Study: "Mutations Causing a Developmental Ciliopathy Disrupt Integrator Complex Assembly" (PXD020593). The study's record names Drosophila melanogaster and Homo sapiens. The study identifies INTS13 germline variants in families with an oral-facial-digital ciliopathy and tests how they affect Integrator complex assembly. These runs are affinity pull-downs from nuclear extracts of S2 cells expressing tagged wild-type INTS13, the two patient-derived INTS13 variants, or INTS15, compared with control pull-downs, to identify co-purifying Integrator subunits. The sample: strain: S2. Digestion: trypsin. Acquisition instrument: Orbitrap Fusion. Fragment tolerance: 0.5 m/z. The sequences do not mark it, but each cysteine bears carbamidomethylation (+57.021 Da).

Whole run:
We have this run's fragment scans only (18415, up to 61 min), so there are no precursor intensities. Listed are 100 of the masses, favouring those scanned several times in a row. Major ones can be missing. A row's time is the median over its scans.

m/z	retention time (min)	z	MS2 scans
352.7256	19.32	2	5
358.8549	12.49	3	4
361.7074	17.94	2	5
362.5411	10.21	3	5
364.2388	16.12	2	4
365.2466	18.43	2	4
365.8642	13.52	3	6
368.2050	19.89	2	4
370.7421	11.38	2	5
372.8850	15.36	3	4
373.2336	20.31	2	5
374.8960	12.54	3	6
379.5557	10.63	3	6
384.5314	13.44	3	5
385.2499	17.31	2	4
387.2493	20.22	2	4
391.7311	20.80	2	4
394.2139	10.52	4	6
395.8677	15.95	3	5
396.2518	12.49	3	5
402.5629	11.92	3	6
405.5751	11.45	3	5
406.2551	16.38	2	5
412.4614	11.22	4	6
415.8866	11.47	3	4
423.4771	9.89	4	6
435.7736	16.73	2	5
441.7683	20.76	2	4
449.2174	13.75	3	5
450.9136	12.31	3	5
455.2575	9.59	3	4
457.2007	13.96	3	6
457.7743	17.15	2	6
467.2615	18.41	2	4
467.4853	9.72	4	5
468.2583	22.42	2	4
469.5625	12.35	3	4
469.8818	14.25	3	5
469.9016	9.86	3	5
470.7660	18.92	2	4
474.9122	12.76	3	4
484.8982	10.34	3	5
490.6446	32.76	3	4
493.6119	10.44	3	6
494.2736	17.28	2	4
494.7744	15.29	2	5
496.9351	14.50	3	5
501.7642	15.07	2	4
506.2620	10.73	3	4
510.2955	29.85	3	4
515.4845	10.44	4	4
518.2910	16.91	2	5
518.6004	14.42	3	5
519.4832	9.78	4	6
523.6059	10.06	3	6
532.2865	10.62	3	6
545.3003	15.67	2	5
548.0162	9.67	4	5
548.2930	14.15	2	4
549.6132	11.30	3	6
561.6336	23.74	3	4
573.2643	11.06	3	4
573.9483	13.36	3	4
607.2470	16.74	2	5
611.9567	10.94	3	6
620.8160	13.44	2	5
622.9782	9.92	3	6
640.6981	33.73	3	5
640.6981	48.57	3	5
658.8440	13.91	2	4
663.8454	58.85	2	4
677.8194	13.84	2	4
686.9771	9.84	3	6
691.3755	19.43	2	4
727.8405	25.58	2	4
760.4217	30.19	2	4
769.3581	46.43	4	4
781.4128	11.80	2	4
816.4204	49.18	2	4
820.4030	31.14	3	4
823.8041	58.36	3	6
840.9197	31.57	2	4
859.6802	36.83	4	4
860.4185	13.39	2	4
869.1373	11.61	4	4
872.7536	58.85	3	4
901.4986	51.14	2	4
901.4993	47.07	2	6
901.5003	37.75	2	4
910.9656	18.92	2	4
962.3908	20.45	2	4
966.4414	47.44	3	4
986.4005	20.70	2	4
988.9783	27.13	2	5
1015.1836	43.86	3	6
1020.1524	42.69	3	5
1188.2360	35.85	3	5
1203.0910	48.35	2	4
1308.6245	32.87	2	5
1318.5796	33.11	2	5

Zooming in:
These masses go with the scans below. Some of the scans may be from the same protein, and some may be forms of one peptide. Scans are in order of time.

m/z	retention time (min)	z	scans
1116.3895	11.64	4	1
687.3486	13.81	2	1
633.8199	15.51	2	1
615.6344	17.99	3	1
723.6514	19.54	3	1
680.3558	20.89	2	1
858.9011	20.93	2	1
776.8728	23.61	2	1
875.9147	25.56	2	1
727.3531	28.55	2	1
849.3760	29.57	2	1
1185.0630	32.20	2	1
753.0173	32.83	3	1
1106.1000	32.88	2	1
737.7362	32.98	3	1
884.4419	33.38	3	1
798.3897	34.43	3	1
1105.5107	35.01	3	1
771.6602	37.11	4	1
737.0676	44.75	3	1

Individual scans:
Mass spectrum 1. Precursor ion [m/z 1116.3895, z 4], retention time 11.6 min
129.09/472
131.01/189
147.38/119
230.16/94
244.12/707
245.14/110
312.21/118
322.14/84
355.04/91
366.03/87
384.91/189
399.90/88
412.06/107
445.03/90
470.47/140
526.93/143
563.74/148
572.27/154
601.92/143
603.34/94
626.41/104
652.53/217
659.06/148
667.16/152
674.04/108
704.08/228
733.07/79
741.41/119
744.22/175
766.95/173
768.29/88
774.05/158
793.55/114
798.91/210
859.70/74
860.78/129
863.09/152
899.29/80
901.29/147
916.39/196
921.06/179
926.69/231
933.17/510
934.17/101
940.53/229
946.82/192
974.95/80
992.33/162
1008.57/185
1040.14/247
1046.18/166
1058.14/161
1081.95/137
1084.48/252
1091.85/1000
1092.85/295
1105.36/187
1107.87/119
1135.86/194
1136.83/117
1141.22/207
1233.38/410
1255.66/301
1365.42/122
Fragment annotation: no assignments
Interpretation: no peptide assigned

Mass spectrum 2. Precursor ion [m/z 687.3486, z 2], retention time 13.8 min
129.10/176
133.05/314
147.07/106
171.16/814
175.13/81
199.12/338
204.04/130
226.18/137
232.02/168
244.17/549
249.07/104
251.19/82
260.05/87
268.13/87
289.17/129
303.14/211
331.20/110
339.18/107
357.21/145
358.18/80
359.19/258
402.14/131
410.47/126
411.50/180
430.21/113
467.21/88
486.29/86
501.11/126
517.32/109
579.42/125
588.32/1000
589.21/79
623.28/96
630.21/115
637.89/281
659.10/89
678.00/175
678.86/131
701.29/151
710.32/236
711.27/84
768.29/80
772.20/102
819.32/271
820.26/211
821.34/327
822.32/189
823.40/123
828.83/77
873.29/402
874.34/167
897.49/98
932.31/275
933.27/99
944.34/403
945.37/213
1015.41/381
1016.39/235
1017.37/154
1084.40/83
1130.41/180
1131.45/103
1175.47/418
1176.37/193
Fragment annotation: y1 = 147.07, y2 = 244.17, y3 = 357.21, y4 = 486.29, y5 = 623.28, y6 = 710.32, y7 = 873.29, y8 = 944.34, y9 = 1015.41, y10 = 1175.47, y10(2+) = 588.32, y11(2+) = 637.89, b2 = 199.12, b3 = 359.19, b4 = 430.21, b5 = 501.11, b10 = 1130.41, y1-H2O = 129.10, y2-H2O = 226.18, y3-H2O = 339.18, a2 = 171.16, a3 = 331.20, a4 = 402.14, y6 iso1 = 711.27, y7 iso1 = 874.34, y8 iso1 = 945.37, y9 iso1 = 1016.39, b10 iso1 = 1131.45, y10 iso1 = 1176.37
Interpretation: VVCAAYSHELPK
Match probability: 99%

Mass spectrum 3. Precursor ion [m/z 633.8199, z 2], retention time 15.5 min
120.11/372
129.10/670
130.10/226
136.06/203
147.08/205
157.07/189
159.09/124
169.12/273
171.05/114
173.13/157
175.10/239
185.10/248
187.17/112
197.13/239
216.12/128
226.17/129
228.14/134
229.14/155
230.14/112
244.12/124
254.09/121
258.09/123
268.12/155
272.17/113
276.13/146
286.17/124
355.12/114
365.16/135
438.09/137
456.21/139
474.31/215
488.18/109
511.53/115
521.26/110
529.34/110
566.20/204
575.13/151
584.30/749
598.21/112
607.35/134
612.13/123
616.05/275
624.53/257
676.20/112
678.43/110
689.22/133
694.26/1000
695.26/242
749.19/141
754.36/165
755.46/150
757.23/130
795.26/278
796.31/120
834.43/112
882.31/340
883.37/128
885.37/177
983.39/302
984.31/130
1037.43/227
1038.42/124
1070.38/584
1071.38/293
Fragment annotation: y1 = 175.10, y2 = 276.13, y6 = 694.26, y7 = 795.26, y8 = 882.31, y9 = 983.39, y10 = 1070.38, y11(2+) = 584.30, b2 = 197.13, b8 = 757.23, y1-H2O = 157.07, y2-H2O = 258.09, a2 = 169.12, imm(F) = 120.11, y6 iso1 = 695.26, y7 iso1 = 796.31, y8 iso1 = 883.37, y9 iso1 = 984.31, y10 iso1 = 1071.38
Interpretation: VPSTSTPSFSTR
Match probability: 99%

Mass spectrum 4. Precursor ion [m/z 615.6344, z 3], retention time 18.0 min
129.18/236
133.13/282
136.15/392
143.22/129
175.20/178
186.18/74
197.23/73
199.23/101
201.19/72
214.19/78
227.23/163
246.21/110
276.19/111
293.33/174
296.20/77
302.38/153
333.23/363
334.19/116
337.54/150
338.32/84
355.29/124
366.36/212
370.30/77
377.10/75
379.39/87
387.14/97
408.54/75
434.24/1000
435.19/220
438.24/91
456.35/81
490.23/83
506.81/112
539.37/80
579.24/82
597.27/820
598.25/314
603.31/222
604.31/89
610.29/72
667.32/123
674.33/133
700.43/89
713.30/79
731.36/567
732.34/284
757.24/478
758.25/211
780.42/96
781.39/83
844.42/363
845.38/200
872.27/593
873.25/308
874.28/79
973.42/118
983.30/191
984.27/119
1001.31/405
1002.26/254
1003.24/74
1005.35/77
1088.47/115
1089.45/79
Fragment annotation: y1 = 175.20, y2 = 246.21, y3 = 333.23, y4 = 434.24, y5 = 597.27, y6 = 757.24, y6(2+) = 379.39, y7 = 872.27, y8 = 1001.31, b3 = 355.29, b4 = 456.35, b5 = 603.31, b5(2+) = 302.38, b6 = 674.33, b7 = 731.36, b7(2+) = 366.36, b8 = 844.42, b9 = 973.42, b10 = 1088.47, y5-H2O = 579.24, y8-H2O = 983.30, b4-H2O = 438.24, b7-H2O = 713.30, a2 = 214.19, imm(Y) = 136.15, y4 iso1 = 435.19, y5 iso1 = 598.25, b5 iso1 = 604.31, b7 iso1 = 732.34, y6 iso1 = 758.25, b8 iso1 = 845.38, y7 iso1 = 873.25, y8-H2O iso1 = 984.27, y8 iso1 = 1002.26, b10 iso1 = 1089.45
Interpretation: KLLTM[+15.9949]AGIEDCYTSAR
Match probability: 99%

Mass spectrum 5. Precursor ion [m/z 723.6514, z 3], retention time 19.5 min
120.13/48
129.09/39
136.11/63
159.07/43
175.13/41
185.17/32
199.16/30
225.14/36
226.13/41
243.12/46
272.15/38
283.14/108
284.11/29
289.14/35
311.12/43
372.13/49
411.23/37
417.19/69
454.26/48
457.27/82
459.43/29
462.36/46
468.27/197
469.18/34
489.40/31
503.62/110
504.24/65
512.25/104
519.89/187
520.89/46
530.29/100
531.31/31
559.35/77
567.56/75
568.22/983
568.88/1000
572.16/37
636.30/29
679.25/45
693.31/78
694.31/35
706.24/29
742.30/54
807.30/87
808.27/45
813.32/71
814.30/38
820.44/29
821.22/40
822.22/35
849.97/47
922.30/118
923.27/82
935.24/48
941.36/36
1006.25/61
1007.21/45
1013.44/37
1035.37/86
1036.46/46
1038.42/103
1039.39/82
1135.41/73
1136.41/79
Fragment annotation: y1 = 175.13, y3 = 417.19, y4 = 530.29, y5 = 693.31, y6 = 807.30, y7 = 922.30, y8 = 1035.37, b5 = 706.24, b6 = 821.22, b7 = 935.24, b7(2+) = 468.27, b8 = 1006.25, b8(2+) = 503.62, y4-H2O = 512.25, y4 iso1 = 531.31, y5 iso1 = 694.31, y6 iso1 = 808.27, y7 iso1 = 923.27, b8 iso1 = 1007.21, y8 iso1 = 1036.46
Interpretation: [+42.0106]-MEHHEDNAQLDNYLQNR
Match probability: 99%

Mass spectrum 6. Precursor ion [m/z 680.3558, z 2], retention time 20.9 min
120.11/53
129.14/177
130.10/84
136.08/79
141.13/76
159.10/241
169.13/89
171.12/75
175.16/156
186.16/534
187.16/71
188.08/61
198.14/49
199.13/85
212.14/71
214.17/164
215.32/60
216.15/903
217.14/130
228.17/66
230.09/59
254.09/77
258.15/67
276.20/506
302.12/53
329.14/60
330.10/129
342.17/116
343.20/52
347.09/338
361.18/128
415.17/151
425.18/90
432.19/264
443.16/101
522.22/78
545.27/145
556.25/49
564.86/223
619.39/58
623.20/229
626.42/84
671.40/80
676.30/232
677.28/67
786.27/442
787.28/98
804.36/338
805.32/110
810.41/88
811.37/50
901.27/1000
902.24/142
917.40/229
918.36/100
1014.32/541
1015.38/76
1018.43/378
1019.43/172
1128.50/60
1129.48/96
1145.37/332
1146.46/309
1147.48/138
Fragment annotation: y1 = 175.16, y3 = 361.18, y4 = 432.19, y5 = 545.27, y6 = 676.30, y7 = 804.36, y8 = 917.40, y9 = 1018.43, y11(2+) = 623.20, b2 = 214.17, b3 = 342.17, b4 = 443.16, b5 = 556.25, y10-H2O = 1128.50, y10-NH3 = 1129.48, y10-H2O(2+) = 564.86, b4-H2O = 425.18, a2 = 186.16, a4 or y4-NH3 = 415.17, precursor-H2O(2+) = 671.40, y6 iso1 = 677.28, y7 iso1 = 805.32, y8 iso1 = 918.36, y9 iso1 = 1019.43
Interpretation: NVQTLQMIAGER
Match probability: 99%

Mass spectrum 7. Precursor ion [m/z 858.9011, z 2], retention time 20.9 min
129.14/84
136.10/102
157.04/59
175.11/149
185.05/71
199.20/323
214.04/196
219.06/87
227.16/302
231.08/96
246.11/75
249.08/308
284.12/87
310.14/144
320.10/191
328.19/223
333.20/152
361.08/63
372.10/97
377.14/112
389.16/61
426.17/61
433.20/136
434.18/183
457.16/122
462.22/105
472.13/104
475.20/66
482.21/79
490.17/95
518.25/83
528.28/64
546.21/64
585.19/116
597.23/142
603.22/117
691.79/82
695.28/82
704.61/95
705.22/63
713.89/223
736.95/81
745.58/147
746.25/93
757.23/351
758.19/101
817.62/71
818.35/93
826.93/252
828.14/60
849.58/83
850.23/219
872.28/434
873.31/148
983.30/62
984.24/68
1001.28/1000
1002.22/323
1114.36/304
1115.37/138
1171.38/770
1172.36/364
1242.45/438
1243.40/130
Relative to scan 4, this peptide measures about 128.09 Da lighter. Recurring here: scan 4's y1, y2, y3, y4, y5, y6, y7 and y8. Shifted by that mass: that scan's b3 to 227.16 (b2 here), b4 to 328.19 (b3 here), b5 to 475.20 (b4 here), b6 to 546.21 (b5 here), b7 to 603.22 (b6 here).
Fragment annotation: y1 = 175.11, y2 = 246.11, y3 = 333.20, y4 = 434.18, y5 = 597.23, y6 = 757.23, y7 = 872.28, y8 = 1001.28, y9 = 1114.36, y10 = 1171.38, y11 = 1242.45, y12(2+) = 695.28, y13(2+) = 746.25, b2 = 227.16, b3 = 328.19, b4 = 475.20, b5 = 546.21, b6 = 603.22, y1-H2O = 157.04, y8-H2O = 983.30, y8-NH3 = 984.24, b3-H2O = 310.14, b4-H2O = 457.16, b5-H2O = 528.28, b6-H2O = 585.19, a2 = 199.20, a5 = 518.25, imm(Y) = 136.10, y6 iso1 = 758.19, y7 iso1 = 873.31, y8 iso1 = 1002.22, y9 iso1 = 1115.37, y10 iso1 = 1172.36, y11 iso1 = 1243.40
Interpretation: LLTM[+15.9949]AGIEDCYTSAR
Match probability: 99%

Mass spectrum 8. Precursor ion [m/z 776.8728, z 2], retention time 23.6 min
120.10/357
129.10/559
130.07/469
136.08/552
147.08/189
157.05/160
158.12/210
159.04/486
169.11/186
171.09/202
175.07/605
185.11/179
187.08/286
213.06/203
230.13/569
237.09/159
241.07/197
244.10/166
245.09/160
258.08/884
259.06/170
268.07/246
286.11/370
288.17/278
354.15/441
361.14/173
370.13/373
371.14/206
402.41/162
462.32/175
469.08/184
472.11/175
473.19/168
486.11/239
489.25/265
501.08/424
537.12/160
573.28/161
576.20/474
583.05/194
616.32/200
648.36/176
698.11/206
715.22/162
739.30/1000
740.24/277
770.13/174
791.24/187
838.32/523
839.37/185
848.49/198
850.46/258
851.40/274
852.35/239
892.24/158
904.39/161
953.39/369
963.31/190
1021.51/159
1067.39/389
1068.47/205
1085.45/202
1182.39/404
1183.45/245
Fragment annotation: y1 = 175.07, y2 = 288.17, y4 = 489.25, y5 = 576.20, y6 = 739.30, y6(2+) = 370.13, y7 = 838.32, y8 = 953.39, y9 = 1067.39, y10 = 1182.39, y11(2+) = 648.36, b2 = 258.08, b3 = 371.14, b4 = 486.11, b6 = 715.22, y1-H2O = 157.05, y1-NH3 = 158.12, b6-NH3 = 698.11, a2 = 230.13, imm(Y) = 136.08, y6 iso1 = 740.24, y7 iso1 = 839.37, y9 iso1 = 1068.47, y10 iso1 = 1183.45
Interpretation: WAIDNDVYSSNIR
Match probability: 99%

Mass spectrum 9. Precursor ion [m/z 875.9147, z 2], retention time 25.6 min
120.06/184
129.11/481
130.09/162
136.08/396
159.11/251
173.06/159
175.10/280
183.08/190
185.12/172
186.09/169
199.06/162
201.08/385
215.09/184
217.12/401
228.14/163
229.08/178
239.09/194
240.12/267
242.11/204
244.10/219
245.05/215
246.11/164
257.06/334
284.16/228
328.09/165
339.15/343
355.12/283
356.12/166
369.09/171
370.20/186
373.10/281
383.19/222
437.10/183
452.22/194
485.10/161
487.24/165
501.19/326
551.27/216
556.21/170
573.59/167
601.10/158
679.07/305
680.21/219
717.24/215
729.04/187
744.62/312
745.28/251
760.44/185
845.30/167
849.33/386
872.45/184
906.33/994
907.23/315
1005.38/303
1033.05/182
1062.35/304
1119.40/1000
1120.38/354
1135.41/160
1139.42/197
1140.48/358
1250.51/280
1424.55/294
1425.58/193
Fragment annotation: y1 = 175.10, y3 = 437.10, y4 = 551.27, y5 = 679.07, y7 = 849.33, y8 = 906.33, y9 = 1005.38, y10 = 1062.35, y11 = 1119.40, y12 = 1250.51, b2 = 245.05, b3 = 373.10, b4 = 501.19, b8 = 845.30, b3-H2O = 355.12, a2 = 217.12, y8 iso1 = 907.23, y11 iso1 = 1120.38
Interpretation: MLQQMGGVGGIQNMMR
Match probability: 99%

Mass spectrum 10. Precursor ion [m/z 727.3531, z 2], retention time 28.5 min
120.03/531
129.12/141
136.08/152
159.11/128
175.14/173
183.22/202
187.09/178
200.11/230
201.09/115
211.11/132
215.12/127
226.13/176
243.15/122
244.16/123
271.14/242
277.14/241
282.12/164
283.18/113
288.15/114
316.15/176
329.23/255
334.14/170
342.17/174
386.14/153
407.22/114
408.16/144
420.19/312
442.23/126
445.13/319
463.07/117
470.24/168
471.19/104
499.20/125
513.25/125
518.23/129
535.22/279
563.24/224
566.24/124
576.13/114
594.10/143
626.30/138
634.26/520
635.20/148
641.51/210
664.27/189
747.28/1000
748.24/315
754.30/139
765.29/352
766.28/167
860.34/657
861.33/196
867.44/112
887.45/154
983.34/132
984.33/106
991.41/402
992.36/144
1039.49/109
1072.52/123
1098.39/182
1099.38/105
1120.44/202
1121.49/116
Fragment annotation: y1 = 175.14, y4 = 420.19, y5 = 535.22, y6 = 634.26, y7 = 747.28, y8 = 860.34, y9 = 991.41, y10 = 1120.44, b2 = 187.09, b3 = 334.14, b4 = 463.07, b5 = 594.10, b3-H2O = 316.15, b4-H2O = 445.13, b5-H2O = 576.13, a5 = 566.24, imm(F) = 120.03, y6 iso1 = 635.20, y7 iso1 = 748.24, y8 iso1 = 861.33, y9 iso1 = 992.36, y10 iso1 = 1121.49
Interpretation: EGFEMIIVDTSGR
Match probability: 99%

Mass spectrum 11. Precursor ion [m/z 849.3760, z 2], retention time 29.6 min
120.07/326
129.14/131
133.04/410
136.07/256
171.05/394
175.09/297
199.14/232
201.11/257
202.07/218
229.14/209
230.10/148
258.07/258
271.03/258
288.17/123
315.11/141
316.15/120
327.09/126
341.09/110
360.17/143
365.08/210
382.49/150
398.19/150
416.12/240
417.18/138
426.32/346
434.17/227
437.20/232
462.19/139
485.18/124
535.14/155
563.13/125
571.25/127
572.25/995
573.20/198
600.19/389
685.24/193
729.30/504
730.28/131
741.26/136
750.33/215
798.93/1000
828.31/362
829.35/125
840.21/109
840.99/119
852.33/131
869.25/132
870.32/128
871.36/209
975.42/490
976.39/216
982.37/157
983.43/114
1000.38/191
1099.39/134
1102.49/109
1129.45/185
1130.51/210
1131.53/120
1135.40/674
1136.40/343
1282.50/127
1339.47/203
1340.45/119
Fragment annotation: y1 = 175.09, y3 = 437.20, y4 = 600.19, y5 = 729.30, y6 = 828.31, y7 = 975.42, y8 = 1135.40, y9 = 1282.50, y10 = 1339.47, y11(2+) = 750.33, y12(2+) = 798.93, b2 = 199.14, b4 = 416.12, b5 = 563.13, b3-H2O = 341.09, b4-H2O = 398.19, b7-H2O = 852.33, a2 = 171.05, a5 = 535.14, precursor-H2O(2+) = 840.21, imm(F) = 120.07, imm(Y) = 136.07, y5 iso1 = 730.28, y6 iso1 = 829.35, y7 iso1 = 976.39, y8 iso1 = 1136.40, y10 iso1 = 1340.45
Interpretation: TPCGFCFVEYYVR
Match probability: 99%

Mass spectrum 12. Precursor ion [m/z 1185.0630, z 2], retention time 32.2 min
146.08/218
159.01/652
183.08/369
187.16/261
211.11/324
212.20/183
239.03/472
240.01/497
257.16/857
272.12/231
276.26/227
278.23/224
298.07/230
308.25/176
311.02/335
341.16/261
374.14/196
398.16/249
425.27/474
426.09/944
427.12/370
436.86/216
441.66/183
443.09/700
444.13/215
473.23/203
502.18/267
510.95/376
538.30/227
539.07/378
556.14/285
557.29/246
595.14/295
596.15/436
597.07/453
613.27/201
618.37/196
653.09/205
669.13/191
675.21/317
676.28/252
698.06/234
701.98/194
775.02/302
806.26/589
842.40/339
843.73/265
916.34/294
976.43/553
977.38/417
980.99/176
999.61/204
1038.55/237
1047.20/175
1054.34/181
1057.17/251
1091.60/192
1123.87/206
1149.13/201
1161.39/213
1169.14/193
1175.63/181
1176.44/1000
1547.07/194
Fragment annotation: y2 = 276.26, y5 = 618.37, y6 = 675.21, y7 = 806.26, y9 = 976.43, y18(2+) = 1057.17, b2 = 257.16, b3 = 443.09, b4 = 556.14, b5 = 613.27, b2-H2O = 239.03, b2-NH3 = 240.01, b3-NH3 = 426.09, b4-H2O = 538.30, b4-NH3 = 539.07, b5-H2O = 595.14, b5-NH3 = 596.15, precursor-H2O(2+) = 1176.44, imm(W) = 159.01, b3-NH3 iso1 = 427.12, b3 iso1 = 444.13, y9 iso1 = 977.38
Interpretation: QQWLGPIYYEDGIMGNDITR
Match probability: 99%

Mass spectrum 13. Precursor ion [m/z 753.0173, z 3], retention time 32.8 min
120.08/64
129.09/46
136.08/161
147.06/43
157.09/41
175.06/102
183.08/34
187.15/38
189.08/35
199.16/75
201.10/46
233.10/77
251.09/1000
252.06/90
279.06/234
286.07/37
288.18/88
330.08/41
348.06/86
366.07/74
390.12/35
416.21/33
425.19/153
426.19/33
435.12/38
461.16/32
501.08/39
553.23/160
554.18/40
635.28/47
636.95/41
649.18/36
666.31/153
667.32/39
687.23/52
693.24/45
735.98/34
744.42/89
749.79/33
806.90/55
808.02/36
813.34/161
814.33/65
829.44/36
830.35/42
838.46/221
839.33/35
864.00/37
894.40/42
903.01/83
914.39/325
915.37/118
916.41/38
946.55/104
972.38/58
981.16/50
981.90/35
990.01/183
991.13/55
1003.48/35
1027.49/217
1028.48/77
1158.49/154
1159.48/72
Fragment annotation: y1 = 175.06, y2 = 288.18, y3 = 425.19, y4 = 553.23, y5 = 666.31, y6 = 813.34, y7 = 914.39, y8 = 1027.49, y9 = 1158.49, y11(2+) = 687.23, y12(2+) = 744.42, y14(2+) = 838.46, y15(2+) = 903.01, y16(2+) = 946.55, y17(2+) = 990.01, b2 = 279.06, b3 = 366.07, y1-H2O = 157.09, b3-H2O = 348.06, b4-H2O = 435.12, a2 = 251.09, imm(F) = 120.08, imm(Y) = 136.08, y3 iso1 = 426.19, y4 iso1 = 554.18, y5 iso1 = 667.32, y6 iso1 = 814.33, y7 iso1 = 915.37, y8 iso1 = 1028.48, y9 iso1 = 1159.48
Interpretation: DYSSEGMNSQMLTFLQHLR
Match probability: 99%

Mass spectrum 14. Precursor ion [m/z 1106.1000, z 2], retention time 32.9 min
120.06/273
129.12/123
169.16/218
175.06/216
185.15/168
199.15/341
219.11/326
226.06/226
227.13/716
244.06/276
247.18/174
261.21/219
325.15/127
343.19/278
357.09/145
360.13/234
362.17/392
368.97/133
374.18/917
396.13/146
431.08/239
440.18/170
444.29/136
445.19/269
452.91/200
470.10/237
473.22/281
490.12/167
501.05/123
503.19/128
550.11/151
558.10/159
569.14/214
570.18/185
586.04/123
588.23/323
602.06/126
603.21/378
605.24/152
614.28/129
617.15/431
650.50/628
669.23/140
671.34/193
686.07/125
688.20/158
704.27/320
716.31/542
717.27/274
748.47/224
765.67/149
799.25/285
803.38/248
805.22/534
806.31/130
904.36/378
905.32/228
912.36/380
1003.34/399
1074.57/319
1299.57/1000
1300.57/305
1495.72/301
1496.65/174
Fragment annotation: y1 = 175.06, y4 = 431.08, y5 = 617.15, y6 = 704.27, y7 = 805.22, y8 = 904.36, y9 = 1003.34, y10 = 1074.57, y12 = 1299.57, y12(2+) = 650.50, y14 = 1495.72, y14(2+) = 748.47, b2 = 227.13, b4 = 473.22, b5 = 588.23, b6 = 716.31, b8 = 912.36, y15-H2O(2+) = 803.38, a2 = 199.15, a4 = 445.19, y3-NH3 or b3-NH3 = 357.09, y3 or b3 = 374.18, imm(F) = 120.06, b6 iso1 = 717.27, y7 iso1 = 806.31, y8 iso1 = 905.32, y12 iso1 = 1300.57, y14 iso1 = 1496.65
Interpretation: ILFVDQPVPQAVVTSWGAQR
Match probability: 95%

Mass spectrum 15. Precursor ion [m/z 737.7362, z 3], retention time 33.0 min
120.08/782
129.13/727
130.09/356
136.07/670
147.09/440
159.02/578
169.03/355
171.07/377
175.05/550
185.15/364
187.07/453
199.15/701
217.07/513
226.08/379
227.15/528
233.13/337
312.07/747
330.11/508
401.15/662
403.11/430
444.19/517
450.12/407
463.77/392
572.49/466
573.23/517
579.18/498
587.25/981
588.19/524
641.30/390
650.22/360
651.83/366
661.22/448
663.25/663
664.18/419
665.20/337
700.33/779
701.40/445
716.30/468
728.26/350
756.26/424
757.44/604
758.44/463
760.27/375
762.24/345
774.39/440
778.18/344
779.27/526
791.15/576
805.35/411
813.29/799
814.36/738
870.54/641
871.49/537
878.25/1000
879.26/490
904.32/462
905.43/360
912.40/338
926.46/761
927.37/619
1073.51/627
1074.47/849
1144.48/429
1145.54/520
The same neutral mass as scan 14, in a different charge state and at about the same time. Recurring here: that scan's b2, b6, b8, y1, y7, y8, y10 and y12(2+).
Fragment annotation: y1 = 175.05, y7 = 805.35, y8 = 904.32, y10 = 1074.47, y12(2+) = 650.22, y13(2+) = 700.33, b2 = 227.15, b6 = 716.30, b7 = 813.29, b8 = 912.40, a2 = 199.15, imm(F) = 120.08, imm(W) = 159.02
Interpretation: ILFVDQPVPQAVVTSWGAQR
Match probability: 90%

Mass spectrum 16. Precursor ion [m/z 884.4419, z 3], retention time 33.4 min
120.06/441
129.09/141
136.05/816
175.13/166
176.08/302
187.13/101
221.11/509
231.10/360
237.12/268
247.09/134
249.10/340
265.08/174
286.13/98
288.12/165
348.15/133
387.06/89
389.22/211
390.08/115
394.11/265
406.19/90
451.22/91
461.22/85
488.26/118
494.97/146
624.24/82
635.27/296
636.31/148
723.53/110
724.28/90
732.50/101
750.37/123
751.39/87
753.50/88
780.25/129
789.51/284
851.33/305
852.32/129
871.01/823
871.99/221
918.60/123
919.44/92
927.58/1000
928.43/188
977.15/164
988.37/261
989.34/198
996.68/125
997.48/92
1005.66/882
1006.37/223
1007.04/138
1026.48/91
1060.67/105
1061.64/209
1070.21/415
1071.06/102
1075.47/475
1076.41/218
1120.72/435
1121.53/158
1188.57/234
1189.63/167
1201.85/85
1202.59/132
Fragment annotation: y1 = 175.13, y2 = 288.12, y3 = 389.22, y4 = 488.26, y5 = 635.27, y6 = 750.37, y7 = 851.33, y8 = 988.37, y9 = 1075.47, y10 = 1188.57, y13(2+) = 789.51, y14(2+) = 871.01, y15(2+) = 927.58, y16(2+) = 977.15, y17(2+) = 1005.66, y18(2+) = 1070.21, y19(2+) = 1120.72, y20(2+) = 1202.59, b2 = 249.10, y15-H2O(2+) = 918.60, b2-H2O = 231.10, b3-H2O = 394.11, b5-H2O = 624.24, a2 = 221.11, y12(2+) or b12(2+) = 732.50, imm(F) = 120.06, imm(Y) = 136.05, y5 iso1 = 636.31, y7 iso1 = 852.32, y8 iso1 = 989.34, y9 iso1 = 1076.41, y10 iso1 = 1189.63
Interpretation: FTYTEGVLYNQFLSHTDFVTLR
Match probability: 99%

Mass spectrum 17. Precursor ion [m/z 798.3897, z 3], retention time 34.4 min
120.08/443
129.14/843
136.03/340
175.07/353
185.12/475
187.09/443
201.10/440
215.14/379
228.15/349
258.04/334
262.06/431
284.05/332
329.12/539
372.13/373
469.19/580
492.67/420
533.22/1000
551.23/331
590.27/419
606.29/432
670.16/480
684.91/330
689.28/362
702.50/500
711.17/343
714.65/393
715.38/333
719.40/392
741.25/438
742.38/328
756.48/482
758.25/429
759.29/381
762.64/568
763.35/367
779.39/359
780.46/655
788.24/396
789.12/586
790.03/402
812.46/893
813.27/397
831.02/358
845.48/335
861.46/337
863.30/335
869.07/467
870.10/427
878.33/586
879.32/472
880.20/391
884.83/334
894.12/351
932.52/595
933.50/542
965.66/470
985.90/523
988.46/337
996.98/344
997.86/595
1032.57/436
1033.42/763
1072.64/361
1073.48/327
Fragment annotation: y1 = 175.07, y4 = 533.22, y5 = 670.16, y6 = 741.25, y8 = 1032.57, y11(2+) = 719.40, y12(2+) = 762.64, y13(2+) = 812.46, y14(2+) = 869.07, y16(2+) = 997.86, y17(2+) = 1033.42, b3 = 228.15, b4 = 329.12, imm(Y) = 136.03
Interpretation: GGITAEQIVSYLEQYAHPNM[+15.9949]R
Match probability: 99%

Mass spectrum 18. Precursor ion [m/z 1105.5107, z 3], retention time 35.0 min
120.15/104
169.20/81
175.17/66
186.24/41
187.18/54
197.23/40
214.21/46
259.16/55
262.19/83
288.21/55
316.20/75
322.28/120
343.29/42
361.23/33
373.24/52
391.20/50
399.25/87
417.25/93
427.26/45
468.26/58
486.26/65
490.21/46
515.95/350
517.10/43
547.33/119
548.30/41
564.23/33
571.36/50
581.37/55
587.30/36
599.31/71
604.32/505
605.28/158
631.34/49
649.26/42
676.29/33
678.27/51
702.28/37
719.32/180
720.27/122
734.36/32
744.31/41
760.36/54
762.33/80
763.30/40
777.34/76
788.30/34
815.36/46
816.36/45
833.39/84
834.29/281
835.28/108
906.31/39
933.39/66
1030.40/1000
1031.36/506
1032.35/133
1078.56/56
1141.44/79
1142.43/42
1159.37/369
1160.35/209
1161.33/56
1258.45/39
Fragment annotation: y1 = 175.17, y2 = 322.28, y3(2+) = 197.23, y5 = 547.33, y6 = 604.32, y7 = 719.32, y8 = 834.29, y9 = 933.39, y10 = 1030.40, y10(2+) = 515.95, y11 = 1159.37, y12 = 1258.45, b4 = 399.25, b5 = 486.26, b6 = 599.31, b7 = 762.33, b8 = 833.39, b8(2+) = 417.25, b20(2+) = 1078.56, y6-NH3 = 587.30, y7-NH3 = 702.28, y11-H2O = 1141.44, b5-H2O = 468.26, b6-H2O = 581.37, b7-H2O = 744.31, b8-H2O = 815.36, imm(F) = 120.15, y5 iso1 = 548.30, y6 iso1 = 605.28, b7 iso1 = 763.30, y8 iso1 = 835.28, y10 iso1 = 1031.36, y11-H2O iso1 = 1142.43, y11 iso1 = 1160.35
Interpretation: LGLDSLYAGCTEVTGEEFNVEPVDDGPGAFR
Match probability: 99%

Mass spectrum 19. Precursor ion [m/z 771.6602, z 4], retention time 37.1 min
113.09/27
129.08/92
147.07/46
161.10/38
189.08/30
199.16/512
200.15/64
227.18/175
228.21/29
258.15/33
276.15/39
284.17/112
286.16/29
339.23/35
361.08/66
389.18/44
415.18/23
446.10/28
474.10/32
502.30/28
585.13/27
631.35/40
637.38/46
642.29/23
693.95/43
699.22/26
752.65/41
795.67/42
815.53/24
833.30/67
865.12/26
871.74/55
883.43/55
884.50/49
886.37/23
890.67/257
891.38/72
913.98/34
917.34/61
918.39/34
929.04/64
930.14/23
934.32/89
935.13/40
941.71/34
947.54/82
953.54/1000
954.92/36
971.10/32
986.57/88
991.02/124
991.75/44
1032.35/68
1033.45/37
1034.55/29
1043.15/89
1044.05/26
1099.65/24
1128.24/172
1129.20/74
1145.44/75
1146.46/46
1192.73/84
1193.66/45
Fragment annotation: y1 = 147.07, y2 = 276.15, y3 = 389.18, y4 = 502.30, y5 = 631.35, y8 = 917.34, y9 = 1032.35, y10 = 1145.44, y14(2+) = 815.53, y16(2+) = 929.04, y17(2+) = 986.57, y18(2+) = 1043.15, y19(2+) = 1099.65, y20(2+) = 1128.24, y21(2+) = 1192.73, y24(3+) = 890.67, y25(3+) = 934.32, y26(3+) = 953.54, y27(3+) = 991.02, b2 = 227.18, b3 = 284.17, b4 = 415.18, b9 = 886.37, y1-H2O = 129.08, a2 = 199.16, y8 iso1 = 918.39, y9 iso1 = 1033.45, y10 iso1 = 1146.46
Interpretation: LLGMGDIEGLIDKVNELKLDGNDELLEK
Match probability: 99%

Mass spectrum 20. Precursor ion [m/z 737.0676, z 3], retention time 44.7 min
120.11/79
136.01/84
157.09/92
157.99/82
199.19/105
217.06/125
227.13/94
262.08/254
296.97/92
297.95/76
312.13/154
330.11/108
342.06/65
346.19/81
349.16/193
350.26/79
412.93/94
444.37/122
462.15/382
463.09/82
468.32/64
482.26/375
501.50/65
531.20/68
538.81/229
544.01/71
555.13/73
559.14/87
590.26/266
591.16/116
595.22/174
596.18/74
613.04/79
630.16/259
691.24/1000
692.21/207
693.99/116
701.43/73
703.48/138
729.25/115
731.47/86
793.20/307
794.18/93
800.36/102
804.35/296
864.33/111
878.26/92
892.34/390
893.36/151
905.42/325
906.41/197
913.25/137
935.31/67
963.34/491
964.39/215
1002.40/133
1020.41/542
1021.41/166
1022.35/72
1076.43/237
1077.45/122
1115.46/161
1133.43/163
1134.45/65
Fragment annotation: y2 = 262.08, y3 = 349.16, y4 = 462.15, y5 = 590.26, y6 = 691.24, y6(2+) = 346.19, y7 = 804.35, y8 = 905.42, y9 = 1020.41, y10 = 1133.43, b7 = 793.20, b8 = 892.34, b9 = 963.34, b9(2+) = 482.26, b10 = 1076.43, b10(2+) = 538.81, b11(2+) = 595.22, b13(2+) = 703.48, y1-H2O = 157.09, y9-H2O = 1002.40, y10-H2O = 1115.46, a8 = 864.33, a9 = 935.31, imm(F) = 120.11, imm(Y) = 136.01, y4 iso1 = 463.09, y5 iso1 = 591.16, y6 iso1 = 692.21, b7 iso1 = 794.18, b8 iso1 = 893.36, y8 iso1 = 906.41, b9 iso1 = 964.39, y9 iso1 = 1021.41, b10 iso1 = 1077.45, y10 iso1 = 1134.45
Interpretation: YPAQSFVVAIIDTLTQLSSR
Match probability: 99%

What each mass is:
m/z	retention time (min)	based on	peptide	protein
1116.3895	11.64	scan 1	unknown	-
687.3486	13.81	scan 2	VVCAAYSHELPK	RpL5
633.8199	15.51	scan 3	VPSTSTPSFSTR	Map205
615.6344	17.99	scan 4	KLLTM[+15.9949]AGIEDCYTSAR	RpS2
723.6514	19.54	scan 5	[+42.0106]-MEHHEDNAQLDNYLQNR	Map205
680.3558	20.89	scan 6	NVQTLQMIAGER	thoc7
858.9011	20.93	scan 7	LLTM[+15.9949]AGIEDCYTSAR	RpS2
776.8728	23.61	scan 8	WAIDNDVYSSNIR	AMPdeam
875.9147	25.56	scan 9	MLQQMGGVGGIQNMMR	Srp54k
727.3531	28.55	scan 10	EGFEMIIVDTSGR	Srp54k
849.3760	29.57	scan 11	TPCGFCFVEYYVR	Cbp20
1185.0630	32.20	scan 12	QQWLGPIYYEDGIMGNDITR	AMPdeam
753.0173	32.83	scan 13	DYSSEGMNSQMLTFLQHLR	mrn
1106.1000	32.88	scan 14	ILFVDQPVPQAVVTSWGAQR	mrn
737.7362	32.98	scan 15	ILFVDQPVPQAVVTSWGAQR	mrn
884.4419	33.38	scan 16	FTYTEGVLYNQFLSHTDFVTLR	mrn
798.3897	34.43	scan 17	GGITAEQIVSYLEQYAHPNM[+15.9949]R	mrn
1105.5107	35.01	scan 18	LGLDSLYAGCTEVTGEEFNVEPVDDGPGAFR	RpL5
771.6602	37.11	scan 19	LLGMGDIEGLIDKVNELKLDGNDELLEK	Srp54k
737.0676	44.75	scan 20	YPAQSFVVAIIDTLTQLSSR	defl

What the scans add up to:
- Scans 2 and 18: 2 peptides of Large ribosomal subunit protein uL18 (RpL5, Q9W5R8). These scans cover residues 74-85 and 113-143 of its 299 residues.
- Scans 3 and 5: 2 peptides of 205 kDa microtubule-associated protein (Map205, P23226). These scans cover residues 1-17 and 1002-1013 of its 1185 residues.
- Scans 4 and 7: 2 peptides of Small ribosomal subunit protein uS5 (RpS2, P31009). These scans cover residues 195-210 of its 267 residues.
- Scans 8 and 12: 2 peptides of AMP deaminase (AMPdeam, X2JEY5). These scans cover residues 486-498 and 742-761 of its 798 residues.
- Scans 9, 10 and 19: 3 peptides of Signal recognition particle 54 kDa protein (Srp54k, Q9V3D9). These scans cover residues 182-194, 294-321 and 470-485 of its 508 residues.
- Scans 13, 14, 15, 16 and 17: 4 peptides of General transcription factor IIH subunit 4 (mrn, Q9VUR1). These scans cover residues 78-97, 271-289, 387-407 and 437-458 of its 499 residues.